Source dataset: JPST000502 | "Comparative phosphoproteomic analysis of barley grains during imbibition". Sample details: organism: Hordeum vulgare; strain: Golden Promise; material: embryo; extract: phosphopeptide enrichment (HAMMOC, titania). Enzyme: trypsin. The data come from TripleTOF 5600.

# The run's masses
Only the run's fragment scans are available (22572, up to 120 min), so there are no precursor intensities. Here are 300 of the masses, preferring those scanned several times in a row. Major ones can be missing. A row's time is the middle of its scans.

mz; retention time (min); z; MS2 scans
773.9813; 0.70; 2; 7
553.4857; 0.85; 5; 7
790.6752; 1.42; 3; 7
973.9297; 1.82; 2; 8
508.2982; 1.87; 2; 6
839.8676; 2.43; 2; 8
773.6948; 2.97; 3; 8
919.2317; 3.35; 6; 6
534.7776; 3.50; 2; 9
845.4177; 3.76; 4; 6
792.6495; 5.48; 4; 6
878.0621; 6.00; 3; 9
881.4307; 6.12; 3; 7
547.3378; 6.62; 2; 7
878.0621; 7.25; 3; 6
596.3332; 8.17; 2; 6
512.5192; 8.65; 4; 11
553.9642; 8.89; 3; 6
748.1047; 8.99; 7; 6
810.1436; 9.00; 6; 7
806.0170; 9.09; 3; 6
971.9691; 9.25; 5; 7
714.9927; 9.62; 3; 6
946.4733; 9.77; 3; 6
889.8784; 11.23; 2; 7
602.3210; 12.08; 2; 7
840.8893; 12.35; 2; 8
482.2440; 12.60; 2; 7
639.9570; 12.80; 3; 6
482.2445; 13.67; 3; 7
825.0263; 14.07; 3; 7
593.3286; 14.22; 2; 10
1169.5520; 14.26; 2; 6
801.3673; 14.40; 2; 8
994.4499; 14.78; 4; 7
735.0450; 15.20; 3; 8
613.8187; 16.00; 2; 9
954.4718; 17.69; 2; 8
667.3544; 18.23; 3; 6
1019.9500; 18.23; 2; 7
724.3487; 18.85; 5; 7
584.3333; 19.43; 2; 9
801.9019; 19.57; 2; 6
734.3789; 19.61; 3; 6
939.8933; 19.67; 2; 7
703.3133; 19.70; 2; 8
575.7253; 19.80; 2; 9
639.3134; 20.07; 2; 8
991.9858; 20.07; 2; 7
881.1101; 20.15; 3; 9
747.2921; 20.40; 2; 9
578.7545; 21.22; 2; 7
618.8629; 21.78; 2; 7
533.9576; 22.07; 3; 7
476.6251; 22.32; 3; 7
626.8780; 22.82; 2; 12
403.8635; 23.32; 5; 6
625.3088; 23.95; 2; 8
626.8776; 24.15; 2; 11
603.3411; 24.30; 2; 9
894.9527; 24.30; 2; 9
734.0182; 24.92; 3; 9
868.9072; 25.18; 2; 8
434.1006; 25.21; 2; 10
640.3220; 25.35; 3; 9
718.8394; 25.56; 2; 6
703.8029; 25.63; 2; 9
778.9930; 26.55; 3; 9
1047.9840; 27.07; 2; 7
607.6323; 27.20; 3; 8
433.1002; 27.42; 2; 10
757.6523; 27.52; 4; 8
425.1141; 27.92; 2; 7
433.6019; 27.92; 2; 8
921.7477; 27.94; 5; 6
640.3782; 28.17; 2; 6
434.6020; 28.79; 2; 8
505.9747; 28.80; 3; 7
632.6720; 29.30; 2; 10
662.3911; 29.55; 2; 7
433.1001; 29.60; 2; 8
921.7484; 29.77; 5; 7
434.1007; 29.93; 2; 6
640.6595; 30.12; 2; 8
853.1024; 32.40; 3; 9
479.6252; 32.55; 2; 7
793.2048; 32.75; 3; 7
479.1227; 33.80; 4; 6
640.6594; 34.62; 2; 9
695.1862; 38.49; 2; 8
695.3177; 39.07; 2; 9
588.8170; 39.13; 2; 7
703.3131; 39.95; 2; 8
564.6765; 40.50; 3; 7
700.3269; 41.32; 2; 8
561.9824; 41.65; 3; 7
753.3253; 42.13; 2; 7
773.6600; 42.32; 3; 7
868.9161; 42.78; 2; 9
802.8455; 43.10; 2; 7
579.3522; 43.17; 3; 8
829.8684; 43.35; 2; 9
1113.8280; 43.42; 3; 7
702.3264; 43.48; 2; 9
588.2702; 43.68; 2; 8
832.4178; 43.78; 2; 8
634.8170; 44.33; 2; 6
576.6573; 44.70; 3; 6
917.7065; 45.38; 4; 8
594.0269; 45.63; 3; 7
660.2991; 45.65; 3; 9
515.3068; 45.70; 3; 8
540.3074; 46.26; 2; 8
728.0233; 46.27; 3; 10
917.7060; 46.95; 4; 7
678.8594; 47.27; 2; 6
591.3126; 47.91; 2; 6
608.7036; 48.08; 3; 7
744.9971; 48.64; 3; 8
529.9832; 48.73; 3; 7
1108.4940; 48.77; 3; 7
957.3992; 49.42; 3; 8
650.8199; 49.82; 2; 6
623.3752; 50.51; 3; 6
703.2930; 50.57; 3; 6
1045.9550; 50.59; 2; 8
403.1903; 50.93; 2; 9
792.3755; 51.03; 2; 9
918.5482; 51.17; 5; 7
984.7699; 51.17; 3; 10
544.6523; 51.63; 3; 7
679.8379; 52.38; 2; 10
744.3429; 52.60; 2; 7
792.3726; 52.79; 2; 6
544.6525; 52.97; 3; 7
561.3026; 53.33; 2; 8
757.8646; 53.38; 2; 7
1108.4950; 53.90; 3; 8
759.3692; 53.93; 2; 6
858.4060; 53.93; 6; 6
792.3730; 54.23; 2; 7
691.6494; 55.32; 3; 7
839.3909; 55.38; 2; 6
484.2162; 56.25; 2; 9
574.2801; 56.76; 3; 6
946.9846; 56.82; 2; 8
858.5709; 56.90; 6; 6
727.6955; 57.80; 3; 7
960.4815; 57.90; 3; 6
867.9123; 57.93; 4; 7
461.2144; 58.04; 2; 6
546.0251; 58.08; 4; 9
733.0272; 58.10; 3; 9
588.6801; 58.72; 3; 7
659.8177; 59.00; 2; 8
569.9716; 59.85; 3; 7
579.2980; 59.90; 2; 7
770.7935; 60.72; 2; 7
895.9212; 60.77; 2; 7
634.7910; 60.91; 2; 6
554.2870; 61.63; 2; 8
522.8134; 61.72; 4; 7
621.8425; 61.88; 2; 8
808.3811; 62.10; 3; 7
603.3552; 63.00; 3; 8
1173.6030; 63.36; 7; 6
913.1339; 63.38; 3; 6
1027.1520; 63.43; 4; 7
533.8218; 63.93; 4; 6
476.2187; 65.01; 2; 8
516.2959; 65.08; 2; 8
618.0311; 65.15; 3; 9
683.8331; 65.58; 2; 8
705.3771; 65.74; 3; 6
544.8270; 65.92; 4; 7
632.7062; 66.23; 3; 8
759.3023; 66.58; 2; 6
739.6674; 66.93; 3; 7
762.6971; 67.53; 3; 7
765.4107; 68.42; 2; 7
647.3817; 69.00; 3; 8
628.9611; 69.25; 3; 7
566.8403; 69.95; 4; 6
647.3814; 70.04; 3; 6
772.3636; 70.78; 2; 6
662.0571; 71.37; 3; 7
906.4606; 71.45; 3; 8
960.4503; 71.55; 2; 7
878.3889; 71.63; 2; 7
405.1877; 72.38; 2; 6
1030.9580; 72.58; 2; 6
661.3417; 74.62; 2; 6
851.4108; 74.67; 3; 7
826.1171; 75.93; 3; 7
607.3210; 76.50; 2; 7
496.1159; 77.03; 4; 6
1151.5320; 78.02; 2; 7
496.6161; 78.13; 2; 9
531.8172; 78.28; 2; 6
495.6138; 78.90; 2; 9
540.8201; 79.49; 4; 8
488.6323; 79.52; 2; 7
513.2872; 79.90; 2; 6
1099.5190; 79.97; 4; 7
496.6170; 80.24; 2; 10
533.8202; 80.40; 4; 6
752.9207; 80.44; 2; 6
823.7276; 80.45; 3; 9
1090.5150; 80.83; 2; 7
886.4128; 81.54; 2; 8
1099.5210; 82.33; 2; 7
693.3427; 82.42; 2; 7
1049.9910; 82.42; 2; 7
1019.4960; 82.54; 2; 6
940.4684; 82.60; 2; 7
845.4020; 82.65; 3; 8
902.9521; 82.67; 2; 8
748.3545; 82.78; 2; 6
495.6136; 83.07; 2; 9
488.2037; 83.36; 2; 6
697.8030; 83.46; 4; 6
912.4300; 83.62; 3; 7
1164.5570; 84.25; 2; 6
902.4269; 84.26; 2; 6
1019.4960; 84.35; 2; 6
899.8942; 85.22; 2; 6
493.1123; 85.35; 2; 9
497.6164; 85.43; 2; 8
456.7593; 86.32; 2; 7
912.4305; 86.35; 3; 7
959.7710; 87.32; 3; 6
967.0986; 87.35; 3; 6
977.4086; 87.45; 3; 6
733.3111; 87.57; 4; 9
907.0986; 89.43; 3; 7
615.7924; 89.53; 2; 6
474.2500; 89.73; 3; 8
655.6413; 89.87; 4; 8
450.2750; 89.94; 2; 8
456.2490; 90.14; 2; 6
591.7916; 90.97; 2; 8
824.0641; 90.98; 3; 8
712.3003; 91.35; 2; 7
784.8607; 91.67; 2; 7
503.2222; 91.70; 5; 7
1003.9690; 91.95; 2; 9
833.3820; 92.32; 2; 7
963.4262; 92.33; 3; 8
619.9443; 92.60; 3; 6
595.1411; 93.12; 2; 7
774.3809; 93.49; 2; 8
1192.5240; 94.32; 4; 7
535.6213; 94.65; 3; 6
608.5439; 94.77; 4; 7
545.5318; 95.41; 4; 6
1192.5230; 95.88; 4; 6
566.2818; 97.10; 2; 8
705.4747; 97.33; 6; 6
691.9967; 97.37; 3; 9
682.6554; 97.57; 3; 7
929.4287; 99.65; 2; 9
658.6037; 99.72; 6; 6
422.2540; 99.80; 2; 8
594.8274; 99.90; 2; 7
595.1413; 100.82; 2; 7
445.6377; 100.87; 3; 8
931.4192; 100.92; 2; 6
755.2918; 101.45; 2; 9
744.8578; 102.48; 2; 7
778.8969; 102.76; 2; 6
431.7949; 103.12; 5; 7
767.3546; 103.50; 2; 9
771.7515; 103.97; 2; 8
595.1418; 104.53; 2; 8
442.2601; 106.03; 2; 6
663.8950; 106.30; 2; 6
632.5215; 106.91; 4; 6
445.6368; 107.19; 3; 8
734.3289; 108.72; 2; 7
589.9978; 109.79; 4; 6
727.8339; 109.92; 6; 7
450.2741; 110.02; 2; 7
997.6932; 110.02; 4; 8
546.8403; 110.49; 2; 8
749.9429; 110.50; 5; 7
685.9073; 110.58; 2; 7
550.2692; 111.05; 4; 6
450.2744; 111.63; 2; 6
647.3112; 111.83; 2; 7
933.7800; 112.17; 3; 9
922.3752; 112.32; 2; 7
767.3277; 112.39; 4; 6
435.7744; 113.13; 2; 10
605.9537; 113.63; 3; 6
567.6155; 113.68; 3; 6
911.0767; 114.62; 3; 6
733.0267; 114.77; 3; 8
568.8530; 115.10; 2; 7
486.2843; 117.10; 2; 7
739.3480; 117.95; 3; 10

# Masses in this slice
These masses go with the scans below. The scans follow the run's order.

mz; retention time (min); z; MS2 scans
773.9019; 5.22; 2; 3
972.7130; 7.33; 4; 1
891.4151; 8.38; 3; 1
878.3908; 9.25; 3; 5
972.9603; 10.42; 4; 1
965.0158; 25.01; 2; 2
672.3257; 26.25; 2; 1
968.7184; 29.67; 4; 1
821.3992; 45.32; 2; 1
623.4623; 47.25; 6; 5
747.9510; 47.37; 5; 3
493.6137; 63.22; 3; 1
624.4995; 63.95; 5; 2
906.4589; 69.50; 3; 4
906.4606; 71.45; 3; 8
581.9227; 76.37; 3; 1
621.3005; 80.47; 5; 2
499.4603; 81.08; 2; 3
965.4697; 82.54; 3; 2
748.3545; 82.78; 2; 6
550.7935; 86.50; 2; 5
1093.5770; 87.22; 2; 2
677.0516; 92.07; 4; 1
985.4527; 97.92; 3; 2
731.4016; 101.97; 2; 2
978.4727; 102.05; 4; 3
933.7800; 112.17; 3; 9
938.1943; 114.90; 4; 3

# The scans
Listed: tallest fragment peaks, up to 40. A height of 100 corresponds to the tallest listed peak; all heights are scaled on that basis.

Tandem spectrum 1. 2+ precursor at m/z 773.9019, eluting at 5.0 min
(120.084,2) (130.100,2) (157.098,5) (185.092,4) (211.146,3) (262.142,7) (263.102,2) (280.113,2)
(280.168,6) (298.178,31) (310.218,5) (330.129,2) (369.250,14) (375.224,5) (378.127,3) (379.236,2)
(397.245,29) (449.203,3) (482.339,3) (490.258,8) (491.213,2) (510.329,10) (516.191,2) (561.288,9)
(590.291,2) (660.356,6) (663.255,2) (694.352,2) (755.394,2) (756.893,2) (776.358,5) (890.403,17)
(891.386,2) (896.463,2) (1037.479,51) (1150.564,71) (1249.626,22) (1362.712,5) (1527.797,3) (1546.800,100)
Call: SPLVIFDDVADIDK
Estimated probability: 99%
Peak assignments:
- a2+, 157.098
- b2+, 185.092
- int. PL, 211.146
- y2+, 262.142
- int. FD, 263.102
- b3-H2O+, 280.168
- b3+, 298.178
- int. DDV, 330.129
- a4+, 369.250
- y3+, 375.224
- int. FDD, 378.127
- b4-H2O+, 379.236
- b4+, 397.245
- int. IFDD, 491.213
- b5+, 510.329
- y5+, 561.288
- y6+, 660.356
- y8+, 890.403
- y9+, 1037.479
- y10+, 1150.564
- y11+, 1249.626
- y12+, 1362.712
- precursor+, 1546.800

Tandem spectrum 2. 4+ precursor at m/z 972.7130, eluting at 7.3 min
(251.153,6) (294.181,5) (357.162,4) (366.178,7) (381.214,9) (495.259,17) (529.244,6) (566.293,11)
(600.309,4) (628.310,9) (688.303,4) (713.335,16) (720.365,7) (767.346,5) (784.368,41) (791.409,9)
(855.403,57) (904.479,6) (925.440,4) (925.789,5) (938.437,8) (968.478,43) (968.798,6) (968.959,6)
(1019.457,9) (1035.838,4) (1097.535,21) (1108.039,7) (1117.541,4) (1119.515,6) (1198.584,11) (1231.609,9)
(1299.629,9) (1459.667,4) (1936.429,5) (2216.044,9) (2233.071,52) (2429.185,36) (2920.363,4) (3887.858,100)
Call: IHDYVGNGYVILFSHPGDFTPVC(+57.02)TTELAAM(+15.99)ANYAK
Estimated probability: 99%
Peak assignments:
- b2+, 251.153
- y6++, 357.162
- b3+, 366.178
- y3+, 381.214
- y4+, 495.259
- b4+, 529.244
- y5+, 566.293
- b5+, 628.310
- int. PVC(+57.02)TTE, 688.303
- y6+, 713.335
- y7-CH4SO+, 720.365
- y7-NH3+, 767.346
- y7+, 784.368
- y8-CH4SO+, 791.409
- y8+, 855.403
- y9+, 968.478
- b9+, 1019.457
- y10+, 1097.535
- b20-H2O++, 1108.039
- y11+, 1198.584
- b11+, 1231.609
- y12+, 1299.629
- y13+, 1459.667
- b20-NH3+, 2216.044
- b20+, 2233.071
- b22+, 2429.185
- b26+, 2920.363
- precursor+, 3887.858

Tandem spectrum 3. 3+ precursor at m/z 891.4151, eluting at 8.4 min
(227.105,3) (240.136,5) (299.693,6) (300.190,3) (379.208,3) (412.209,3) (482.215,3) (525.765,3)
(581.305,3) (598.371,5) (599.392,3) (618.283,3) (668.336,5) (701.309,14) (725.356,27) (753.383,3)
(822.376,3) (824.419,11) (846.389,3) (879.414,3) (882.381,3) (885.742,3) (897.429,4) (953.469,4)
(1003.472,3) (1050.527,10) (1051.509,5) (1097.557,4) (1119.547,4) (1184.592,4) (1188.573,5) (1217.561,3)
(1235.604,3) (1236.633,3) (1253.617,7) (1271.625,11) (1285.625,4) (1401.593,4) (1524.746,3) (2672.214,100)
Call: EKPVGANNSLSSSPSS(+79.97)PEVGSTTGFR
Estimated probability: 85%
Alternative assignments: EKPVGANNSLSSSPS(+79.97)SPEVGSTTGFR, probability 5%
Peak assignments, taking the likeliest candidate:
- int. PE, 227.105
- b2-H2O+, 240.136
- y3+, 379.208
- y10++, 525.765
- y5+, 581.305
- y6+, 668.336
- y13++, 701.309
- y7+, 725.356
- y8+, 824.419
- precursor-NH3+++, 885.742
- y9+, 953.469
- y10+, 1050.527
- b11+, 1097.557
- y11-H3PO4+, 1119.547
- b12+, 1184.592
- b13-H2O+, 1253.617
- b13+, 1271.625
- y13+, 1401.593
- b16-H3PO4+, 1524.746
- precursor+, 2672.214

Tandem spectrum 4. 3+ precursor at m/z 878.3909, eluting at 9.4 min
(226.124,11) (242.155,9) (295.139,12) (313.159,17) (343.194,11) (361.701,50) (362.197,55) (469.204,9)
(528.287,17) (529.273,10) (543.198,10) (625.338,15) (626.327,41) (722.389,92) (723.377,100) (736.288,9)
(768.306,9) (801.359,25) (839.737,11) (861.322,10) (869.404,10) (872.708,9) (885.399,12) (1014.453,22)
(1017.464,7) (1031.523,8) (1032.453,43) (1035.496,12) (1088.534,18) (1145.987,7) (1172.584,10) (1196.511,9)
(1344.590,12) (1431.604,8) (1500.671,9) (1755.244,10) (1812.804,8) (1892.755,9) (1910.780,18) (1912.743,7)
Call: IQTPQDSDFPQSSS(+79.97)PSQPPPQQR at M+1
Estimated probability: 40%
Alternative assignments: IQTPQDSDFPQSSSPS(+79.97)Q(+0.98)PPPQQR, probability 15%; IQTPQDSDFPQSS(+79.97)SPSQPPPQQR at M+1, probability 10%; IQTPQDSDFPQ(+0.98)SSSPS(+79.97)QPPPQQR, probability 5%
Peak assignments, taking the likeliest candidate:
- b3+, 343.194
- y6++, 361.701
- y4+, 528.287
- int. PQDSD, 543.198
- y5+, 625.338
- y6+, 722.389
- b8+, 885.399
- b9-H2O+, 1014.453
- b9+, 1032.453
- b12+, 1344.590
- b13+, 1431.604
- b14-H3PO4+, 1500.671
- b17-H3PO4+, 1812.804
- b17-H2O+, 1892.755
- b17+, 1910.780

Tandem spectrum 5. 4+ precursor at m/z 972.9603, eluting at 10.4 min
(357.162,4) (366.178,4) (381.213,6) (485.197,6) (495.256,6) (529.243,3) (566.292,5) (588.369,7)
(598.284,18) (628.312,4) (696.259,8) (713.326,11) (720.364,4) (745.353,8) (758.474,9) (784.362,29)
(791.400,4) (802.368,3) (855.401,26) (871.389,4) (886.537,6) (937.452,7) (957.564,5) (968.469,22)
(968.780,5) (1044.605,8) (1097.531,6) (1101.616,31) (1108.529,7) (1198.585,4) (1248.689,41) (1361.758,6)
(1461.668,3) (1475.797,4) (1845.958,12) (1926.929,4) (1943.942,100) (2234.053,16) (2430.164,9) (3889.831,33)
Against scan 2, this peptide measures about 0.99 Da heavier. The peaks in common include scan 2's y5+, y6+, y6++, y7+, y8+, y9+, y10+ and y11+. Shifted by that mass: scan 2's b20+ to 2234.053, b22+ to 2430.164.
Call: IHDYVGN(+0.98)GYVILFSHPGDFTPVC(+57.02)TTELAAM(+15.99)ANYAK
Estimated probability: 70%
Peak assignments:
- y6++, 357.162
- b3+, 366.178
- y3+, 381.213
- y4+, 495.256
- b4+, 529.243
- y5+, 566.292
- b5+, 628.312
- y6+, 713.326
- y7-CH4SO+, 720.364
- b20+++, 745.353
- y7+, 784.362
- y8-CH4SO+, 791.400
- y8+, 855.401
- y9+, 968.469
- y10+, 1097.531
- b30+++, 1108.529
- y11+, 1198.585
- b20+, 2234.053
- b22+, 2430.164

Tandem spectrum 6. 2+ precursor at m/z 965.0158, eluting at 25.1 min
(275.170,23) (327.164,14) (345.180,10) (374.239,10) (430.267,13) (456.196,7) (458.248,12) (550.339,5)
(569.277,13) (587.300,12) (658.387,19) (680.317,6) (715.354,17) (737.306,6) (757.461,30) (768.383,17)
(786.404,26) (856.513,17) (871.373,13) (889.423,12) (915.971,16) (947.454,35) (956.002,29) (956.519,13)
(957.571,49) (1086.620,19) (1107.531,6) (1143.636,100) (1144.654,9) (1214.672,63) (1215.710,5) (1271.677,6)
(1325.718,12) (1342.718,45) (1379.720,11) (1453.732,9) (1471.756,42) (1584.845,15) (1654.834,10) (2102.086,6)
Call: TGSVLQ(+0.98)QAGETVVNAVVGAK
Estimated probability: 99%
Peak assignments:
- y3+, 275.170
- b4-H2O+, 327.164
- b4+, 345.180
- y4+, 374.239
- b6+, 587.300
- y7+, 658.387
- b7+, 715.354
- y8+, 757.461
- b8-H2O+, 768.383
- b8+, 786.404
- y9+, 856.513
- precursor-H2O++, 956.002
- precursor-NH3++, 956.519
- y10+, 957.571
- y11+, 1086.620
- y12+, 1143.636
- y13+, 1214.672
- y14-NH3+, 1325.718
- y14+, 1342.718
- y15+, 1471.756
- y16+, 1584.845
- b17+, 1654.834

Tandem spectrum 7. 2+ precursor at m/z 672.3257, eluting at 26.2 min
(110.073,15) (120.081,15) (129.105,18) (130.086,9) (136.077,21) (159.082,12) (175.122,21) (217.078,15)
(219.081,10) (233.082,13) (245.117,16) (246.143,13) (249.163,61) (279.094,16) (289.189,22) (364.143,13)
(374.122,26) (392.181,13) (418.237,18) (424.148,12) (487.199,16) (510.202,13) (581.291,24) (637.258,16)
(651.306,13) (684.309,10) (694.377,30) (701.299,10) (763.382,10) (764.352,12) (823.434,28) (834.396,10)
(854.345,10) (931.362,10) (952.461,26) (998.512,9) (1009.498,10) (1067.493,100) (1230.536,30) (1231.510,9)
Call: LYDEELYEAAK
Estimated probability: 90%
Peak assignments:
- y1-NH3+, 130.086
- Y immonium, 136.077
- a2+, 249.163
- y3+, 289.189
- int. DEE, 374.122
- b3+, 392.181
- y4+, 418.237
- y5+, 581.291
- y6+, 694.377
- y7+, 823.434
- y8+, 952.461
- y9+, 1067.493
- y10+, 1230.536

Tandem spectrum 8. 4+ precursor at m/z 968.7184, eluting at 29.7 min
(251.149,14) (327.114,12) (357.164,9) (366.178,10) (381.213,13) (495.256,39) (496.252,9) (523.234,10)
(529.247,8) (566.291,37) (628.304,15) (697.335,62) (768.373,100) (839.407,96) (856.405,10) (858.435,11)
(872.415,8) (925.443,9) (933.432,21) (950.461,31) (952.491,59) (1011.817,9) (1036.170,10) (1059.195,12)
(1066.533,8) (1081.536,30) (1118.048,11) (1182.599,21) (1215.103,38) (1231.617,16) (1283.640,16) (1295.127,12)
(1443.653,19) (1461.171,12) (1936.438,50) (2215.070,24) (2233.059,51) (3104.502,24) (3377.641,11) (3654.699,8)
Relative to scan 2, the neutral mass is about 15.98 Da lighter. The peaks in common include scan 2's b3+, b4+, b5+, b11+, b20+, y3+, y4+ and y5+. Moved by the same mass: that scan's y7+ to 768.373, y8+ to 839.407, y9+ to 952.491, y10+ to 1081.536, y11+ to 1182.599.
Call: IHDYVGNGYVILFSHPGDFTPVC(+57.02)TTELAAMANYAK
Estimated probability: 99%
Peak assignments:
- b2+, 251.149
- b3+, 366.178
- y3+, 381.213
- y4+, 495.256
- b4+, 529.247
- y5+, 566.291
- b5+, 628.304
- y6+, 697.335
- y7+, 768.373
- y8+, 839.407
- b8+, 856.405
- b15++, 858.435
- y9+, 952.491
- b27+++, 1011.817
- b29+++, 1059.195
- b19++, 1066.533
- y10+, 1081.536
- y11+, 1182.599
- b22++, 1215.103
- b11+, 1231.617
- y12+, 1283.640
- b23++, 1295.127
- y13+, 1443.653
- precursor++, 1936.438
- b20-H2O+, 2215.070
- b20+, 2233.059
- b28+, 3104.502
- b31+, 3377.641
- b33+, 3654.699

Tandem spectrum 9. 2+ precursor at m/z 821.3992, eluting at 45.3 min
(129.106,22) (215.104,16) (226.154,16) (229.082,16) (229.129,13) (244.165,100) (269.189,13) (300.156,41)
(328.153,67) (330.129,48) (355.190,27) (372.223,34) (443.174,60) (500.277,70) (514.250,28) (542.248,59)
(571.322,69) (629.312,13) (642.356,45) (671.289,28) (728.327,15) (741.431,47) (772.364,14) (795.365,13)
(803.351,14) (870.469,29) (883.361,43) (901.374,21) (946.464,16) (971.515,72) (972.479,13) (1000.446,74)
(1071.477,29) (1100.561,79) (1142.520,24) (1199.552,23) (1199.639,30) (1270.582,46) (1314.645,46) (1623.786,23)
Call: (+42.01)-ADVDVETEVAAGAQPK
Estimated probability: 99%
Peak assignments:
- int. DV, 215.104
- y2-H2O+, 226.154
- b2+, 229.082
- y2+, 244.165
- a3+, 300.156
- b3+, 328.153
- int. DVD, 330.129
- y3+, 372.223
- b4+, 443.174
- y5+, 500.277
- a5+, 514.250
- b5+, 542.248
- y6+, 571.322
- y7+, 642.356
- b6+, 671.289
- y8+, 741.431
- y9+, 870.469
- b8-H2O+, 883.361
- b8+, 901.374
- y10+, 971.515
- b9+, 1000.446
- b10+, 1071.477
- y11+, 1100.561
- b11+, 1142.520
- b12+, 1199.552
- y12+, 1199.639
- b13+, 1270.582
- y13+, 1314.645

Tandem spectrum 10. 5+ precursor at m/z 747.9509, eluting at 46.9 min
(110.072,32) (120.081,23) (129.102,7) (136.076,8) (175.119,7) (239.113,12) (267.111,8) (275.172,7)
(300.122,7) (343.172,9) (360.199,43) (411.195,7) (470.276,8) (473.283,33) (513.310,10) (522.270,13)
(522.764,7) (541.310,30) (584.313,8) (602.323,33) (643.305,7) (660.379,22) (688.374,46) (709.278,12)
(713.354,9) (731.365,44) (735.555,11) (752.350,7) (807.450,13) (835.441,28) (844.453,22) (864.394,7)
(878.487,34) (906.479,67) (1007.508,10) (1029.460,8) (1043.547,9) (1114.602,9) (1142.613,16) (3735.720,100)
Call: TTDDGKREIAAFFAHVTHETGHM(+15.99)C(+57.02)YIEEIGGAR
Estimated probability: 60%
Peak assignments:
- H immonium, 110.072
- F immonium, 120.081
- Y immonium, 136.076
- y1+, 175.119
- b3-H2O+, 300.122
- y4-NH3+, 343.172
- y4+, 360.199
- y5+, 473.283
- y6-H2O+, 584.313
- y6+, 602.323
- y7-H2O+, 713.354
- y7+, 731.365
- y8+, 844.453
- y9+, 1007.508
- y18-H2O++, 1029.460
- precursor+, 3735.720

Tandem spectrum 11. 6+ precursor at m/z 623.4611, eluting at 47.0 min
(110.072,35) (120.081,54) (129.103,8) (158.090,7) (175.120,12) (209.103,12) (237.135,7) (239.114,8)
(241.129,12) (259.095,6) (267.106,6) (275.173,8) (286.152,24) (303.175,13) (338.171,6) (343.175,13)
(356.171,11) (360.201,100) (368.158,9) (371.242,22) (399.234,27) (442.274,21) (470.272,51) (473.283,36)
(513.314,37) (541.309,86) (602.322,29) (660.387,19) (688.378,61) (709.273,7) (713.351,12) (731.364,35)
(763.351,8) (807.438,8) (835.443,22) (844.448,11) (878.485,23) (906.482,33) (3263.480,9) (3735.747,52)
Call: TTDDGKREIAAFFAHVTHETGHM(+15.99)C(+57.02)YIEEIGGAR
Estimated probability: 60%
Peak assignments:
- H immonium, 110.072
- F immonium, 120.081
- y1-NH3+, 158.090
- y1+, 175.120
- int. AH, 209.103
- int. HV, 237.135
- int. TH, 239.114
- int. HE, 267.106
- y3-NH3+, 286.152
- y3+, 303.175
- y4-NH3+, 343.175
- int. FAH, 356.171
- y4+, 360.201
- int. THE, 368.158
- int. REI, 399.234
- int. REIA, 470.272
- y5+, 473.283
- y6+, 602.322
- y7-H2O+, 713.351
- y7+, 731.364
- y8+, 844.448
- b28+, 3263.480

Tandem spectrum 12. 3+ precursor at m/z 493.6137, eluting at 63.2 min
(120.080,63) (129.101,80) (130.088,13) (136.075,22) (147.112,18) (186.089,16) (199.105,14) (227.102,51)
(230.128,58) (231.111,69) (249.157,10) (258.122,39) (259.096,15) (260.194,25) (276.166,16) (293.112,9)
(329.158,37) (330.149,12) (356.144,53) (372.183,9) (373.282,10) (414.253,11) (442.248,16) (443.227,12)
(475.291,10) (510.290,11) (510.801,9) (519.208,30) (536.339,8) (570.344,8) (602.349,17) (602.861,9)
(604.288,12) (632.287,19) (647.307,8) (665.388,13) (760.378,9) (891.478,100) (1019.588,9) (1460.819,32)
Call: QFALKPEEYILK
Estimated probability: 99%
Peak assignments:
- F immonium, 120.080
- y1-H2O+, 129.101
- y1-NH3+, 130.088
- Y immonium, 136.075
- y1+, 147.112
- int. PE-CO, 199.105
- int. PE, 227.102
- b2-H2O+, 258.122
- y2+, 260.194
- int. EY, 293.112
- b3-H2O+, 329.158
- b3-NH3+, 330.149
- int. PEE, 356.144
- y3+, 373.282
- b4-H2O+, 442.248
- b4-NH3+, 443.227
- y8++, 510.290
- int. PEEY, 519.208
- y4+, 536.339
- b5-H2O+, 570.344
- y10++, 602.349
- int. PEEYI, 632.287
- y5+, 665.388
- y7+, 891.478
- y8+, 1019.588

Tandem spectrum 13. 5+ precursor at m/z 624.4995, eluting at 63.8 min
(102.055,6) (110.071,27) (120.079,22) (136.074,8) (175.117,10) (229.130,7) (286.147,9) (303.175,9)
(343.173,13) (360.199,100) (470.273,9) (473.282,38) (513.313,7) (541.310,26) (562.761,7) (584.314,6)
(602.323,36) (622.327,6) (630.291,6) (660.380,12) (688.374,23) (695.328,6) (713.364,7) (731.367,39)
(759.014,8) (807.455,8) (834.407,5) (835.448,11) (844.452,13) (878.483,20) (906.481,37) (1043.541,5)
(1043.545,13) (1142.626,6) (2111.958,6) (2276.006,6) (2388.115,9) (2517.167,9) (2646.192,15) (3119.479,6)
Call: REIAAFFAHVTHETGHM(+15.99)C(+57.02)YIEEIGGAR
Estimated probability: 99%
Peak assignments:
- E immonium, 102.055
- H immonium, 110.071
- F immonium, 120.079
- Y immonium, 136.074
- y1+, 175.117
- y2-NH3+, 229.130
- b2+, 286.147
- y3+, 303.175
- y4-NH3+, 343.173
- y4+, 360.199
- b4+, 470.273
- y5+, 473.282
- a5+, 513.313
- b5+, 541.310
- y6-H2O+, 584.314
- y6+, 602.323
- b11++, 622.327
- a6+, 660.380
- b6+, 688.374
- y7-H2O+, 713.364
- y7+, 731.367
- b19+++, 759.014
- a7+, 807.455
- b15++, 834.407
- b7+, 835.448
- y8+, 844.452
- a8+, 878.483
- b8+, 906.481
- b9+, 1043.541
- b10+, 1142.626
- b18+, 2111.958
- b20+, 2388.115
- b21+, 2517.167
- b22+, 2646.192

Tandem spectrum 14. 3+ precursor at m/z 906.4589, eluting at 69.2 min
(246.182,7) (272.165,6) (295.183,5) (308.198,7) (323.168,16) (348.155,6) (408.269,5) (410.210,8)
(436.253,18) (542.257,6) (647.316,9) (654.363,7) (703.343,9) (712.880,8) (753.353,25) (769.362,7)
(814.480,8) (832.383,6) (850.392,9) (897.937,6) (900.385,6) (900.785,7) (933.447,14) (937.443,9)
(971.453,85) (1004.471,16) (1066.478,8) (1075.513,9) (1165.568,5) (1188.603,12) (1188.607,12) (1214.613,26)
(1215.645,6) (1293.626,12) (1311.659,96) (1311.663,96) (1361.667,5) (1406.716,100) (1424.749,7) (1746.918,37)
Call: AFPPSQSQGAPPQLPPLATEC(+57.02)PAEVK
Estimated probability: 90%
Peak assignments:
- y2+, 246.182
- y5++, 272.165
- int. LPP, 308.198
- int. PPQL, 436.253
- y12-H2O++, 647.316
- y6+, 703.343
- y13++, 712.880
- y7+, 832.383
- precursor-NH3+++, 900.785
- y8+, 933.447
- b10+, 971.453
- y9+, 1004.471
- b12+, 1165.568
- y11+, 1214.613
- b13+, 1293.626
- y12+, 1311.659
- b14+, 1406.716
- y13+, 1424.749
- y16+, 1746.918

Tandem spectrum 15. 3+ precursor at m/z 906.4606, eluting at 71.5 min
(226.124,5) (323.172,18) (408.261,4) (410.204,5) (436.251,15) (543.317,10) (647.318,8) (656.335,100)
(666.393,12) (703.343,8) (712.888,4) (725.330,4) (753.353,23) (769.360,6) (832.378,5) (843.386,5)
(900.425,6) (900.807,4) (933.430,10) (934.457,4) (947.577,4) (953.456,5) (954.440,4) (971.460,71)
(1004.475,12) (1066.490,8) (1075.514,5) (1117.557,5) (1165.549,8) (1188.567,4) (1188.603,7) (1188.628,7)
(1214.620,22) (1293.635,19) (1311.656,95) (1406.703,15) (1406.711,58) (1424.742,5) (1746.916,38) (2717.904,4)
Same precursor as scan 14, but 2 min later. Shared peaks include scan 14's y7+, y8+, y9+, y11+, y12+, y13+, y13++ and y16+.
Call: AFPPSQSQGAPPQLPPLATEC(+57.02)PAEVK
Estimated probability: 99%
Peak assignments:
- int. PPQ, 323.172
- int. PPSQ, 410.204
- y5+, 543.317
- y12-H2O++, 647.318
- y12++, 656.335
- y6+, 703.343
- y13++, 712.888
- y7+, 832.378
- b8+, 843.386
- b9+, 900.425
- y8+, 933.430
- b10-H2O+, 953.456
- b10-NH3+, 954.440
- b10+, 971.460
- y9+, 1004.475
- y10+, 1117.557
- b12+, 1165.549
- y11+, 1214.620
- b13+, 1293.635
- y12+, 1311.656
- b14+, 1406.703
- y13-H2O+, 1406.711
- y13+, 1424.742
- y16+, 1746.916

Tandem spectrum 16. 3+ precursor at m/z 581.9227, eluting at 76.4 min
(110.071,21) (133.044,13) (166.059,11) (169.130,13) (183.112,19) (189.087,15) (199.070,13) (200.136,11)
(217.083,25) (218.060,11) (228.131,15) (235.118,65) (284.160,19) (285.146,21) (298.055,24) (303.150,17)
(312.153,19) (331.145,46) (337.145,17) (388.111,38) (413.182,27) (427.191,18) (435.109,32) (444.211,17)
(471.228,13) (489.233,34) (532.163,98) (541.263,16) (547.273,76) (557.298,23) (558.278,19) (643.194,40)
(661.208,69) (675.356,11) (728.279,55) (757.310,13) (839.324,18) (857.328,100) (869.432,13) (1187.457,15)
Call: DTLNLC(+57.02)GIPVPHC(+305.07)
Estimated probability: 40%
Peak assignments:
- H immonium, 110.071
- C(cam) immonium, 133.044
- a2+, 189.087
- b2-H2O+, 199.070
- b2+, 217.083
- b3-H2O+, 312.153
- int. LC(+57.02)G, 331.145
- b4+, 444.211
- b5+, 557.298
- y3-H2O+, 643.194
- y3+, 661.208
- b7-NH3+, 757.310
- y5+, 857.328
- b8-H2O+, 869.432
- y8+, 1187.457

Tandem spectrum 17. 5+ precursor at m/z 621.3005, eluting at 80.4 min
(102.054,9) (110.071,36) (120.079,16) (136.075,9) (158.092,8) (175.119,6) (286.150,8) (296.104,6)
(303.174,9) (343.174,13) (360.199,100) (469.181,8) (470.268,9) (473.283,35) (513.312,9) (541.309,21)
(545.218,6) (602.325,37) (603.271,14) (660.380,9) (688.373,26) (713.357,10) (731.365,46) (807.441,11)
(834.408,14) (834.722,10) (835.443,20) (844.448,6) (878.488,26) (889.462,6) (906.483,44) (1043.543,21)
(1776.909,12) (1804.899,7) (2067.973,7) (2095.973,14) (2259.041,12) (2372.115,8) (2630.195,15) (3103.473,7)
Against scan 13, this peptide measures about 15.99 Da lighter. Recurring here: scan 13's b15++, y1+, y3+, y4+, y5+, y6+, y7+ and y8+. Shifted by that mass: scan 13's b18+ to 2095.973, b20+ to 2372.115, b22+ to 2630.195.
Call: REIAAFFAHVTHETGHMC(+57.02)YIEEIGGAR
Estimated probability: 99%
Peak assignments:
- E immonium, 102.054
- H immonium, 110.071
- F immonium, 120.079
- Y immonium, 136.075
- y1-NH3+, 158.092
- y1+, 175.119
- b2+, 286.150
- y3+, 303.174
- y4-NH3+, 343.174
- y4+, 360.199
- b4+, 470.268
- y5+, 473.283
- a5+, 513.312
- b5+, 541.309
- y6+, 602.325
- a6+, 660.380
- b6+, 688.373
- y7-H2O+, 713.357
- y7+, 731.365
- b15++, 834.408
- b7+, 835.443
- y8+, 844.448
- a8+, 878.488
- b8-NH3+, 889.462
- b8+, 906.483
- b9+, 1043.543
- b16+, 1804.899
- a18+, 2067.973
- b18+, 2095.973
- b19+, 2259.041
- b20+, 2372.115
- b22+, 2630.195

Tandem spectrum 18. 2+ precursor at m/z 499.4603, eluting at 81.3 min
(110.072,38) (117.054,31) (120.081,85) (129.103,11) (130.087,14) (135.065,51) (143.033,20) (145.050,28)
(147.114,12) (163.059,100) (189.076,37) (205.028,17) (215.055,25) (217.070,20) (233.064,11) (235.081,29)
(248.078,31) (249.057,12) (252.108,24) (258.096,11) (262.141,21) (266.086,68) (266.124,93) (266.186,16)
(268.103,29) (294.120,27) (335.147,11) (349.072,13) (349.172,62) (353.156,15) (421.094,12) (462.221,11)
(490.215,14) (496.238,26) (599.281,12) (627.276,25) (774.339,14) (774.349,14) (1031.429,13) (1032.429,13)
Call: not identified

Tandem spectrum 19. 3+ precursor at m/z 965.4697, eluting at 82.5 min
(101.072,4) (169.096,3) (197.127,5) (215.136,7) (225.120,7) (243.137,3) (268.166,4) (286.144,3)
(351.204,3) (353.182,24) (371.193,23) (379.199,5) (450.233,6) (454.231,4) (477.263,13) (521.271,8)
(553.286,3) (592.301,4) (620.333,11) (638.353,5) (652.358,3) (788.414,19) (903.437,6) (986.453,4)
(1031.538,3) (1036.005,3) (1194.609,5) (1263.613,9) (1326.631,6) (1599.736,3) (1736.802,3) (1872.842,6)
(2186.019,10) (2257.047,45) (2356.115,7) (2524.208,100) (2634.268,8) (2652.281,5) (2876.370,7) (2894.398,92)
Call: EIQPAVADVVSADEFEYKDPVDGSVSK
Estimated probability: 99%
Peak assignments:
- Q immonium, 101.072
- int. PA, 169.096
- int. PV, 197.127
- a2+, 215.136
- b2-H2O+, 225.120
- b2+, 243.137
- int. PAV, 268.166
- b3-H2O+, 353.182
- b3+, 371.193
- b4-H2O+, 450.233
- int. PAVAD, 454.231
- y5+, 477.263
- b5-H2O+, 521.271
- y6+, 592.301
- b6-H2O+, 620.333
- b6+, 638.353
- y8+, 788.414
- y9+, 903.437
- y18++, 986.453
- y10+, 1031.538
- y19++, 1036.005
- y11+, 1194.609
- y25++, 1326.631
- y14+, 1599.736
- y17+, 1872.842
- y20+, 2186.019
- y21+, 2257.047
- y22+, 2356.115
- y24+, 2524.208
- y25-H2O+, 2634.268
- y25+, 2652.281
- precursor+, 2894.398

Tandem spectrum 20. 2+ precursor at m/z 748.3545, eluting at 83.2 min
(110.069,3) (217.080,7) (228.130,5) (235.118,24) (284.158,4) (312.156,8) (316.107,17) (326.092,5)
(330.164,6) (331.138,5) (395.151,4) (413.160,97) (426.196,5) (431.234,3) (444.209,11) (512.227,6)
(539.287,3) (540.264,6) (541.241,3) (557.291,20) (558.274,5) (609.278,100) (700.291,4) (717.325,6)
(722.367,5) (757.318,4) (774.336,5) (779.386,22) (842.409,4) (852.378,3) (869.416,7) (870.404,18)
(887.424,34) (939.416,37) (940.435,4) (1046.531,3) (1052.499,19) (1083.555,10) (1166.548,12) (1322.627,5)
Call: DTLNLC(+57.02)GIPVPHC(+57.02)
Estimated probability: 99%
Peak assignments:
- H immonium, 110.069
- b2+, 217.080
- int. PH, 235.118
- b3-H2O+, 312.156
- y2+, 316.107
- b3+, 330.164
- y3-H2O+, 395.151
- y3+, 413.160
- b4-H2O+, 426.196
- b4+, 444.209
- y4+, 512.227
- b5-H2O+, 539.287
- b5-NH3+, 540.264
- b5+, 557.291
- y5+, 609.278
- b6-NH3+, 700.291
- b6+, 717.325
- y6+, 722.367
- b7-NH3+, 757.318
- b7+, 774.336
- y7+, 779.386
- b8-H2O+, 869.416
- b8-NH3+, 870.404
- b8+, 887.424
- y8+, 939.416
- y9+, 1052.499
- b10+, 1083.555
- y10+, 1166.548

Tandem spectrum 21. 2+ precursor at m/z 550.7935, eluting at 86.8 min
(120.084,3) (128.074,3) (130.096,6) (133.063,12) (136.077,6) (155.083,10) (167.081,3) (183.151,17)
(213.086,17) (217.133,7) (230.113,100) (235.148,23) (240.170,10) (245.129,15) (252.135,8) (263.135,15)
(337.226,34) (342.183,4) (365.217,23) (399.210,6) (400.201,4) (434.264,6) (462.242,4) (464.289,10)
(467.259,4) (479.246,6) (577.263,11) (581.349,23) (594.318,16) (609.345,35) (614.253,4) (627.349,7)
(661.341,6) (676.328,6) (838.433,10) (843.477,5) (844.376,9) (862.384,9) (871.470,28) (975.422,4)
Call: unknown

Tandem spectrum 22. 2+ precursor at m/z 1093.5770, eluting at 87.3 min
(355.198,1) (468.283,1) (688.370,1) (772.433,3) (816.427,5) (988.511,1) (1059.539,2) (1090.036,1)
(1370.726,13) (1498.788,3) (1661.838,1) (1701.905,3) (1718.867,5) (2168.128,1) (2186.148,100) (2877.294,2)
Call: IPSAVGYQPTLATDLGGLQER
Estimated probability: 85%
Peak assignments:
- int. PSAV, 355.198
- b5+, 468.283
- b7+, 688.370
- y7+, 772.433
- b8+, 816.427
- y9+, 988.511
- y10+, 1059.539
- y13+, 1370.726
- y14+, 1498.788
- y15+, 1661.838
- y16+, 1718.867
- precursor+, 2186.148

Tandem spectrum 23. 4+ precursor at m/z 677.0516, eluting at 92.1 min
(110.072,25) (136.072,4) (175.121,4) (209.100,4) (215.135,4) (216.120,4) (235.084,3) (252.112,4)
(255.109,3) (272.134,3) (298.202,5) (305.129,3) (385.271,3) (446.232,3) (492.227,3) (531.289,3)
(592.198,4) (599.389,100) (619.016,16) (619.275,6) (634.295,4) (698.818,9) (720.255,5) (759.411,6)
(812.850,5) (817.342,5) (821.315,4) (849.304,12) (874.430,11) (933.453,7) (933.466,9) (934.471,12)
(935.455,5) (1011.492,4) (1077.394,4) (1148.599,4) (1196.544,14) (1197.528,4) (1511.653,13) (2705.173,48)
Call: HNAAAM(+15.99)EHATAGAC(+57.02)VDAHDVEVEGAR
Estimated probability: 90%
Peak assignments:
- H immonium, 110.072
- y1+, 175.121
- b2-NH3+, 235.084
- b2+, 252.112
- y5+, 531.289
- y7+, 759.411
- y8+, 874.430
- y9+, 1011.492
- y11+, 1197.528

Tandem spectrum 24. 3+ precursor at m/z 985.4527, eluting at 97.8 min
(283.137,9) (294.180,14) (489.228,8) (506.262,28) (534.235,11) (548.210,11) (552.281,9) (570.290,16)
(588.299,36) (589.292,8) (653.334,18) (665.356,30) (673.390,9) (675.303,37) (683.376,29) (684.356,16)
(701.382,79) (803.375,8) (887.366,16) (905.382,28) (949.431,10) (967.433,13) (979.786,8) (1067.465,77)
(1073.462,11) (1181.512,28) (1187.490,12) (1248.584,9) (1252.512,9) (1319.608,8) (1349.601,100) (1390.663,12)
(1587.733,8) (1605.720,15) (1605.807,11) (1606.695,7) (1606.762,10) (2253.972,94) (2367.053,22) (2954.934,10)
Call: SSTVNVLPSS(+79.97)PVAASQPANPSDDFPDFK
Estimated probability: 85%
Alternative assignments: SSTVNVLPS(+79.97)SPVAASQPANPSDDFPDFK, probability 5%
Peak assignments, taking the likeliest candidate:
- int. PAN, 283.137
- y2+, 294.180
- b5+, 489.228
- y4+, 506.262
- y9++, 534.235
- int. PSS(+79.97)PV, 548.210
- b6-H2O+, 570.290
- b6+, 588.299
- y5+, 653.334
- a7+, 673.390
- y12++, 675.303
- b7-H2O+, 683.376
- b7-NH3+, 684.356
- b7+, 701.382
- precursor-NH3+++, 979.786
- y9+, 1067.465
- y10+, 1181.512
- b12+, 1248.584
- b13+, 1319.608
- y12+, 1349.601
- b14+, 1390.663
- b16-H2O+, 1587.733
- y21+, 2253.972
- y22+, 2367.053

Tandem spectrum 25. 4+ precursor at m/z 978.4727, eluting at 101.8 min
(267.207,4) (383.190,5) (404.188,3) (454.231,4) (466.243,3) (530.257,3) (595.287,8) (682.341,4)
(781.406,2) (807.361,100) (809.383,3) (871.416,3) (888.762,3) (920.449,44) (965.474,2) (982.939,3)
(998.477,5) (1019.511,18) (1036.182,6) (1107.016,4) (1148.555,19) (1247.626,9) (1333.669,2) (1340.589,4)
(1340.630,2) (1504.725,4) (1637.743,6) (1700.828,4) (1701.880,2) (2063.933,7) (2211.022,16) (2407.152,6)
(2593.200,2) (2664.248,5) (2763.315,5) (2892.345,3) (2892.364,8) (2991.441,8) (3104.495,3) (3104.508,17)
Call: RQPAPAPSRS(+79.97)PDPAEPTEVFPVGEAVEVLPDEGAYR
Estimated probability: 75%
Alternative assignments: RQPAPAPS(+79.97)RSPDPAEPTEVFPVGEAVEVLPDEGAYR, probability 15%
Peak assignments, taking the likeliest candidate:
- int. PVGE, 383.190
- y7++, 404.188
- int. PVGEA, 454.231
- y4+, 466.243
- y5+, 595.287
- y7+, 807.361
- b25+++, 888.762
- y8+, 920.449
- y18-NH3++, 965.474
- b18++, 982.939
- y9+, 1019.511
- y10+, 1148.555
- y11+, 1247.626
- b12+, 1340.630
- y14+, 1504.725
- b15+, 1637.743
- y16+, 1700.828
- b19+, 2063.933
- b20+, 2211.022
- b22+, 2407.152
- b24+, 2593.200
- b25+, 2664.248
- b26+, 2763.315
- b27+, 2892.364
- b28+, 2991.441
- b29+, 3104.508

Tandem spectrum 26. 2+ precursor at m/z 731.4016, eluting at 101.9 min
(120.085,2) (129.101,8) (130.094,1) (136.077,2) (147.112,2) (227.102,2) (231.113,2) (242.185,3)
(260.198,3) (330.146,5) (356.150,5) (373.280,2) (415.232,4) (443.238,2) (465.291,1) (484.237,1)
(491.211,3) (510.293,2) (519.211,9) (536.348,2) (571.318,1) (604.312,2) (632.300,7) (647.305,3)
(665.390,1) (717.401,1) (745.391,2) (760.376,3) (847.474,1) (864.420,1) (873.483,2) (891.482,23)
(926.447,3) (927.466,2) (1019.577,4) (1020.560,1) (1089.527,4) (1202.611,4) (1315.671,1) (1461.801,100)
Against scan 12, this peptide measures about 17.03 Da lighter. Recurring here: scan 12's y1+, y2+, y3+, y4+, y5+, y7+, y8+ and y8++.
Call: (-17.03)-QFALKPEEYILK
Estimated probability: 99%
Peak assignments:
- y1-H2O+, 129.101
- Y immonium, 136.077
- y1+, 147.112
- a2+, 231.113
- y2-H2O+, 242.185
- y2+, 260.198
- b3+, 330.146
- y3+, 373.280
- a4+, 415.232
- b4+, 443.238
- int. KPEE, 484.237
- y8++, 510.293
- int. PEEY, 519.211
- y4+, 536.348
- b5+, 571.318
- y5+, 665.390
- y7-H2O+, 873.483
- y7+, 891.482
- y8+, 1019.577
- b9+, 1089.527
- b10+, 1202.611
- precursor+, 1461.801

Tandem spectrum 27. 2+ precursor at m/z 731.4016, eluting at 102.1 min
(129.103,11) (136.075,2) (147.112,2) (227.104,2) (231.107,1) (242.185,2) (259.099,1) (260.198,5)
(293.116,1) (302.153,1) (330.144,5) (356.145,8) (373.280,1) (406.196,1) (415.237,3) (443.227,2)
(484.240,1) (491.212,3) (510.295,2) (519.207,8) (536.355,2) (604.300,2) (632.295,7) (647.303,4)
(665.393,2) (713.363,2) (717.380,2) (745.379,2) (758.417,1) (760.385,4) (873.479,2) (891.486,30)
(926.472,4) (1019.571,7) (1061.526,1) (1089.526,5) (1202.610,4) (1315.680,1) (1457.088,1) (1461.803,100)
The same precursor as scan 26 and at about the same time. Recurring here: that scan's b10+, y1+, y2+, y3+, y5+, y7+, y8+ and y8++.
Call: (-17.03)-QFALKPEEYILK
Estimated probability: 99%
Peak assignments:
- y1-H2O+, 129.103
- Y immonium, 136.075
- y1+, 147.112
- y2-H2O+, 242.185
- y2+, 260.198
- a3+, 302.153
- b3+, 330.144
- int. PEE, 356.145
- y3+, 373.280
- int. EYI, 406.196
- a4+, 415.237
- b4+, 443.227
- int. KPEE, 484.240
- y8++, 510.295
- int. PEEY, 519.207
- int. PEEYI, 632.295
- y5+, 665.393
- int. PEEYIL, 745.379
- y7-H2O+, 873.479
- y7+, 891.486
- b8+, 926.472
- y8+, 1019.571
- a9+, 1061.526
- b9+, 1089.526
- b10+, 1202.610
- b11+, 1315.680
- precursor+, 1461.803

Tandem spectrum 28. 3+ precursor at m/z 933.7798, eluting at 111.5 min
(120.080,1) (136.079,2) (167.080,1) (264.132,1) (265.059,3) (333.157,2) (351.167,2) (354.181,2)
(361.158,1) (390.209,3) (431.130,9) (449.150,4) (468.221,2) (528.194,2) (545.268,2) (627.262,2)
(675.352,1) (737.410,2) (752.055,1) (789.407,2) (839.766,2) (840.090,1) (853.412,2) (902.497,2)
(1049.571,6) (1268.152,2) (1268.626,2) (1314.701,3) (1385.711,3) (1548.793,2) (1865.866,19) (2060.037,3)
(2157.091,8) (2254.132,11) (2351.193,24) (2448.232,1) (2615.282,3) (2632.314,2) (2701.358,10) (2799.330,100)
Call: PS(+79.97)PSPPPPASGAQYAHQFLNTALSQR
Estimated probability: 99%
Peak assignments:
- F immonium, 120.080
- b2-H3PO4+, 167.080
- b3-H3PO4+, 264.132
- b2+, 265.059
- b4-H3PO4+, 351.167
- y3+, 390.209
- b4-H2O+, 431.130
- b4+, 449.150
- b5-H2O+, 528.194
- b6-H3PO4+, 545.268
- y7+, 789.407
- y8+, 902.497
- y9+, 1049.571
- y24++, 1268.152
- y11+, 1314.701
- y12+, 1385.711
- y13+, 1548.793
- y19+, 2060.037
- y20+, 2157.091
- y21+, 2254.132
- y22+, 2351.193
- precursor+, 2799.330

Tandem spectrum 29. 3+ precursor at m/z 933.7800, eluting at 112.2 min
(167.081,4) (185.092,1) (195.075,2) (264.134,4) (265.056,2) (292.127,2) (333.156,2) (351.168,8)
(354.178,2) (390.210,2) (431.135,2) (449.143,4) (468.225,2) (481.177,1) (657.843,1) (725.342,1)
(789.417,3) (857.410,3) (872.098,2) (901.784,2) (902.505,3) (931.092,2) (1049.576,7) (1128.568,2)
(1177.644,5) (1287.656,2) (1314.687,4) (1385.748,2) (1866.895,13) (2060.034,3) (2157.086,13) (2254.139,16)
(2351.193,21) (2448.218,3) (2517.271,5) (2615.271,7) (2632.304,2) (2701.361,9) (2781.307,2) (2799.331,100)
Same precursor as scan 28. Shared peaks include scan 28's y7+, y8+, y9+, y11+, y19+, y20+, y21+ and y22+.
Call: PS(+79.97)PSPPPPASGAQYAHQFLNTALSQR
Estimated probability: 80%
Alternative assignments: PSPS(+79.97)PPPPASGAQYAHQFLNTALSQR, probability 20%
Peak assignments, taking the likeliest candidate:
- b2-H3PO4+, 167.081
- int. PS, 185.092
- b3-H3PO4+, 264.134
- b2+, 265.056
- int. QY, 292.127
- b4-H3PO4+, 351.168
- y3+, 390.210
- b4-H2O+, 431.135
- b4+, 449.143
- y7+, 789.417
- y8+, 902.505
- y9+, 1049.576
- y10+, 1177.644
- y11+, 1314.687
- y19+, 2060.034
- y20+, 2157.086
- y21+, 2254.139
- y22+, 2351.193
- y24-H2O+, 2517.271
- precursor+, 2799.331

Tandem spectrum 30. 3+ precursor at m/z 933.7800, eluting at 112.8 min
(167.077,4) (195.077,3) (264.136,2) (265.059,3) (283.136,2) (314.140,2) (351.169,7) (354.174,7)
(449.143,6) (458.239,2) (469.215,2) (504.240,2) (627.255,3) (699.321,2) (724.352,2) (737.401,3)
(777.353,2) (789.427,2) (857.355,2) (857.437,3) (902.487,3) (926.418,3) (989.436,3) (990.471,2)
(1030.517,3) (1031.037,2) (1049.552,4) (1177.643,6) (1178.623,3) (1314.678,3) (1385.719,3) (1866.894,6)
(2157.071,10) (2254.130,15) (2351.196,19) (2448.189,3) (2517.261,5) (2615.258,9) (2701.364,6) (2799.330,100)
The same precursor as scan 28. The peaks in common include scan 28's b2+, b4+, y11+, y12+, y20+, y21+ and y22+.
Call: PS(+79.97)PSPPPPASGAQYAHQFLNTALSQR
Estimated probability: 85%
Alternative assignments: PSPS(+79.97)PPPPASGAQYAHQFLNTALSQR, probability 5%
Peak assignments, taking the likeliest candidate:
- b3-H3PO4+, 264.136
- b2+, 265.059
- b4-H3PO4+, 351.169
- b4+, 449.143
- y7+, 789.427
- y19++, 1030.517
- y10+, 1177.643
- y11+, 1314.678
- y12+, 1385.719
- y20+, 2157.071
- y21+, 2254.130
- y22+, 2351.196
- y24-H2O+, 2517.261
- precursor+, 2799.330

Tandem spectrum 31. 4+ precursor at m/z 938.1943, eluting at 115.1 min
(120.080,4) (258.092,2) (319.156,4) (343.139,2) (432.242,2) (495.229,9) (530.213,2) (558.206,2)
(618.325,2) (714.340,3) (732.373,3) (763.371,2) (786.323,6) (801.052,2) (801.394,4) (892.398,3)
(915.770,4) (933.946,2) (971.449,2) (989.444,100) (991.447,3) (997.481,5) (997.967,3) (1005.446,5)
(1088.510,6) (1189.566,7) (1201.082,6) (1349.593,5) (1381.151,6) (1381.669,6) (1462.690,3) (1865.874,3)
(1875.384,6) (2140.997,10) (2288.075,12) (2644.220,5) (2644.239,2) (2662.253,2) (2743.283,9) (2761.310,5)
Call: HTKPGILSM(+15.99)ANAGPNTN(+0.98)GSQFFIC(+57.02)TVPC(+57.02)NWLDGK
Estimated probability: 40%
Alternative assignments: HTKP(+15.99)GILSMANAGPNTN(+0.98)GSQFFIC(+57.02)TVPC(+57.02)NWLDGK, probability 20%; HTKPGILSM(+15.99)ANAGPN(+0.98)TNGSQFFIC(+57.02)TVPC(+57.02)NWLDGK, probability 5%; HTKPGILSM(+15.99)AN(+0.98)AGPNTNGSQFFIC(+57.02)TVPC(+57.02)NWLDGK, probability 5%
Peak assignments, taking the likeliest candidate:
- F immonium, 120.080
- int. PC(+57.02), 258.092
- y3+, 319.156
- y4+, 432.242
- y8++, 495.229
- y5+, 618.325
- b21+++, 714.340
- y6+, 732.373
- b22+++, 763.371
- int. PC(+57.02)NWLD, 786.323
- b23+++, 801.052
- y7+, 892.398
- precursor-NH3++++, 933.946
- y8-H2O+, 971.449
- y8+, 989.444
- b20++, 997.481
- y9+, 1088.510
- y10+, 1189.566
- b23++, 1201.082
- y11+, 1349.593
- b26++, 1381.151
- y12+, 1462.690
- b19+, 1865.874
- precursor++, 1875.384
- b21+, 2140.997
- b22+, 2288.075
- b25-H2O+, 2644.220
- b25+, 2662.253
- b26-H2O+, 2743.283
- b26+, 2761.310

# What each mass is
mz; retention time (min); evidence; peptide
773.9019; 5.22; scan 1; SPLVIFDDVADIDK
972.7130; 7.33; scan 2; IHDYVGNGYVILFSHPGDFTPVC(+57.02)TTELAAM(+15.99)ANYAK
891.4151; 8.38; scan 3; EKPVGANNSLSSSPSS(+79.97)PEVGSTTGFR (site uncertain)
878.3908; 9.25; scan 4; IQTPQDSDFPQSSS(+79.97)PSQPPPQQR at M+1 (only a guess)
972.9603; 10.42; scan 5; IHDYVGN(+0.98)GYVILFSHPGDFTPVC(+57.02)TTELAAM(+15.99)ANYAK (uncertain)
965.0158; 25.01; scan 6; TGSVLQ(+0.98)QAGETVVNAVVGAK
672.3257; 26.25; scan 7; LYDEELYEAAK
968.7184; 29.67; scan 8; IHDYVGNGYVILFSHPGDFTPVC(+57.02)TTELAAMANYAK
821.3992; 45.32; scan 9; (+42.01)-ADVDVETEVAAGAQPK
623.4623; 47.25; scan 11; TTDDGKREIAAFFAHVTHETGHM(+15.99)C(+57.02)YIEEIGGAR (uncertain)
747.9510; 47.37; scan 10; TTDDGKREIAAFFAHVTHETGHM(+15.99)C(+57.02)YIEEIGGAR (uncertain)
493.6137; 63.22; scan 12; QFALKPEEYILK
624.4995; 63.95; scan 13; REIAAFFAHVTHETGHM(+15.99)C(+57.02)YIEEIGGAR
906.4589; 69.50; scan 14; AFPPSQSQGAPPQLPPLATEC(+57.02)PAEVK
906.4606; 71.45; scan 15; AFPPSQSQGAPPQLPPLATEC(+57.02)PAEVK
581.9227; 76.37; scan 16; DTLNLC(+57.02)GIPVPHC(+305.07) (only a guess)
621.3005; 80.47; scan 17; REIAAFFAHVTHETGHMC(+57.02)YIEEIGGAR
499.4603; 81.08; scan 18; unlabelled
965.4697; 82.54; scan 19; EIQPAVADVVSADEFEYKDPVDGSVSK
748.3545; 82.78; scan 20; DTLNLC(+57.02)GIPVPHC(+57.02)
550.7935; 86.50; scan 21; unlabelled
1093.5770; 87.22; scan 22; IPSAVGYQPTLATDLGGLQER
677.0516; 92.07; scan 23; HNAAAM(+15.99)EHATAGAC(+57.02)VDAHDVEVEGAR
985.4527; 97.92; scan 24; SSTVNVLPSS(+79.97)PVAASQPANPSDDFPDFK (site uncertain)
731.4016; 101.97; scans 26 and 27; (-17.03)-QFALKPEEYILK
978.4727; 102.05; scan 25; RQPAPAPSRS(+79.97)PDPAEPTEVFPVGEAVEVLPDEGAYR (site uncertain)
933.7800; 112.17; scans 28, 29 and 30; PS(+79.97)PSPPPPASGAQYAHQFLNTALSQR
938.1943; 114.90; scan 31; HTKPGILSM(+15.99)ANAGPNTN(+0.98)GSQFFIC(+57.02)TVPC(+57.02)NWLDGK (only a guess)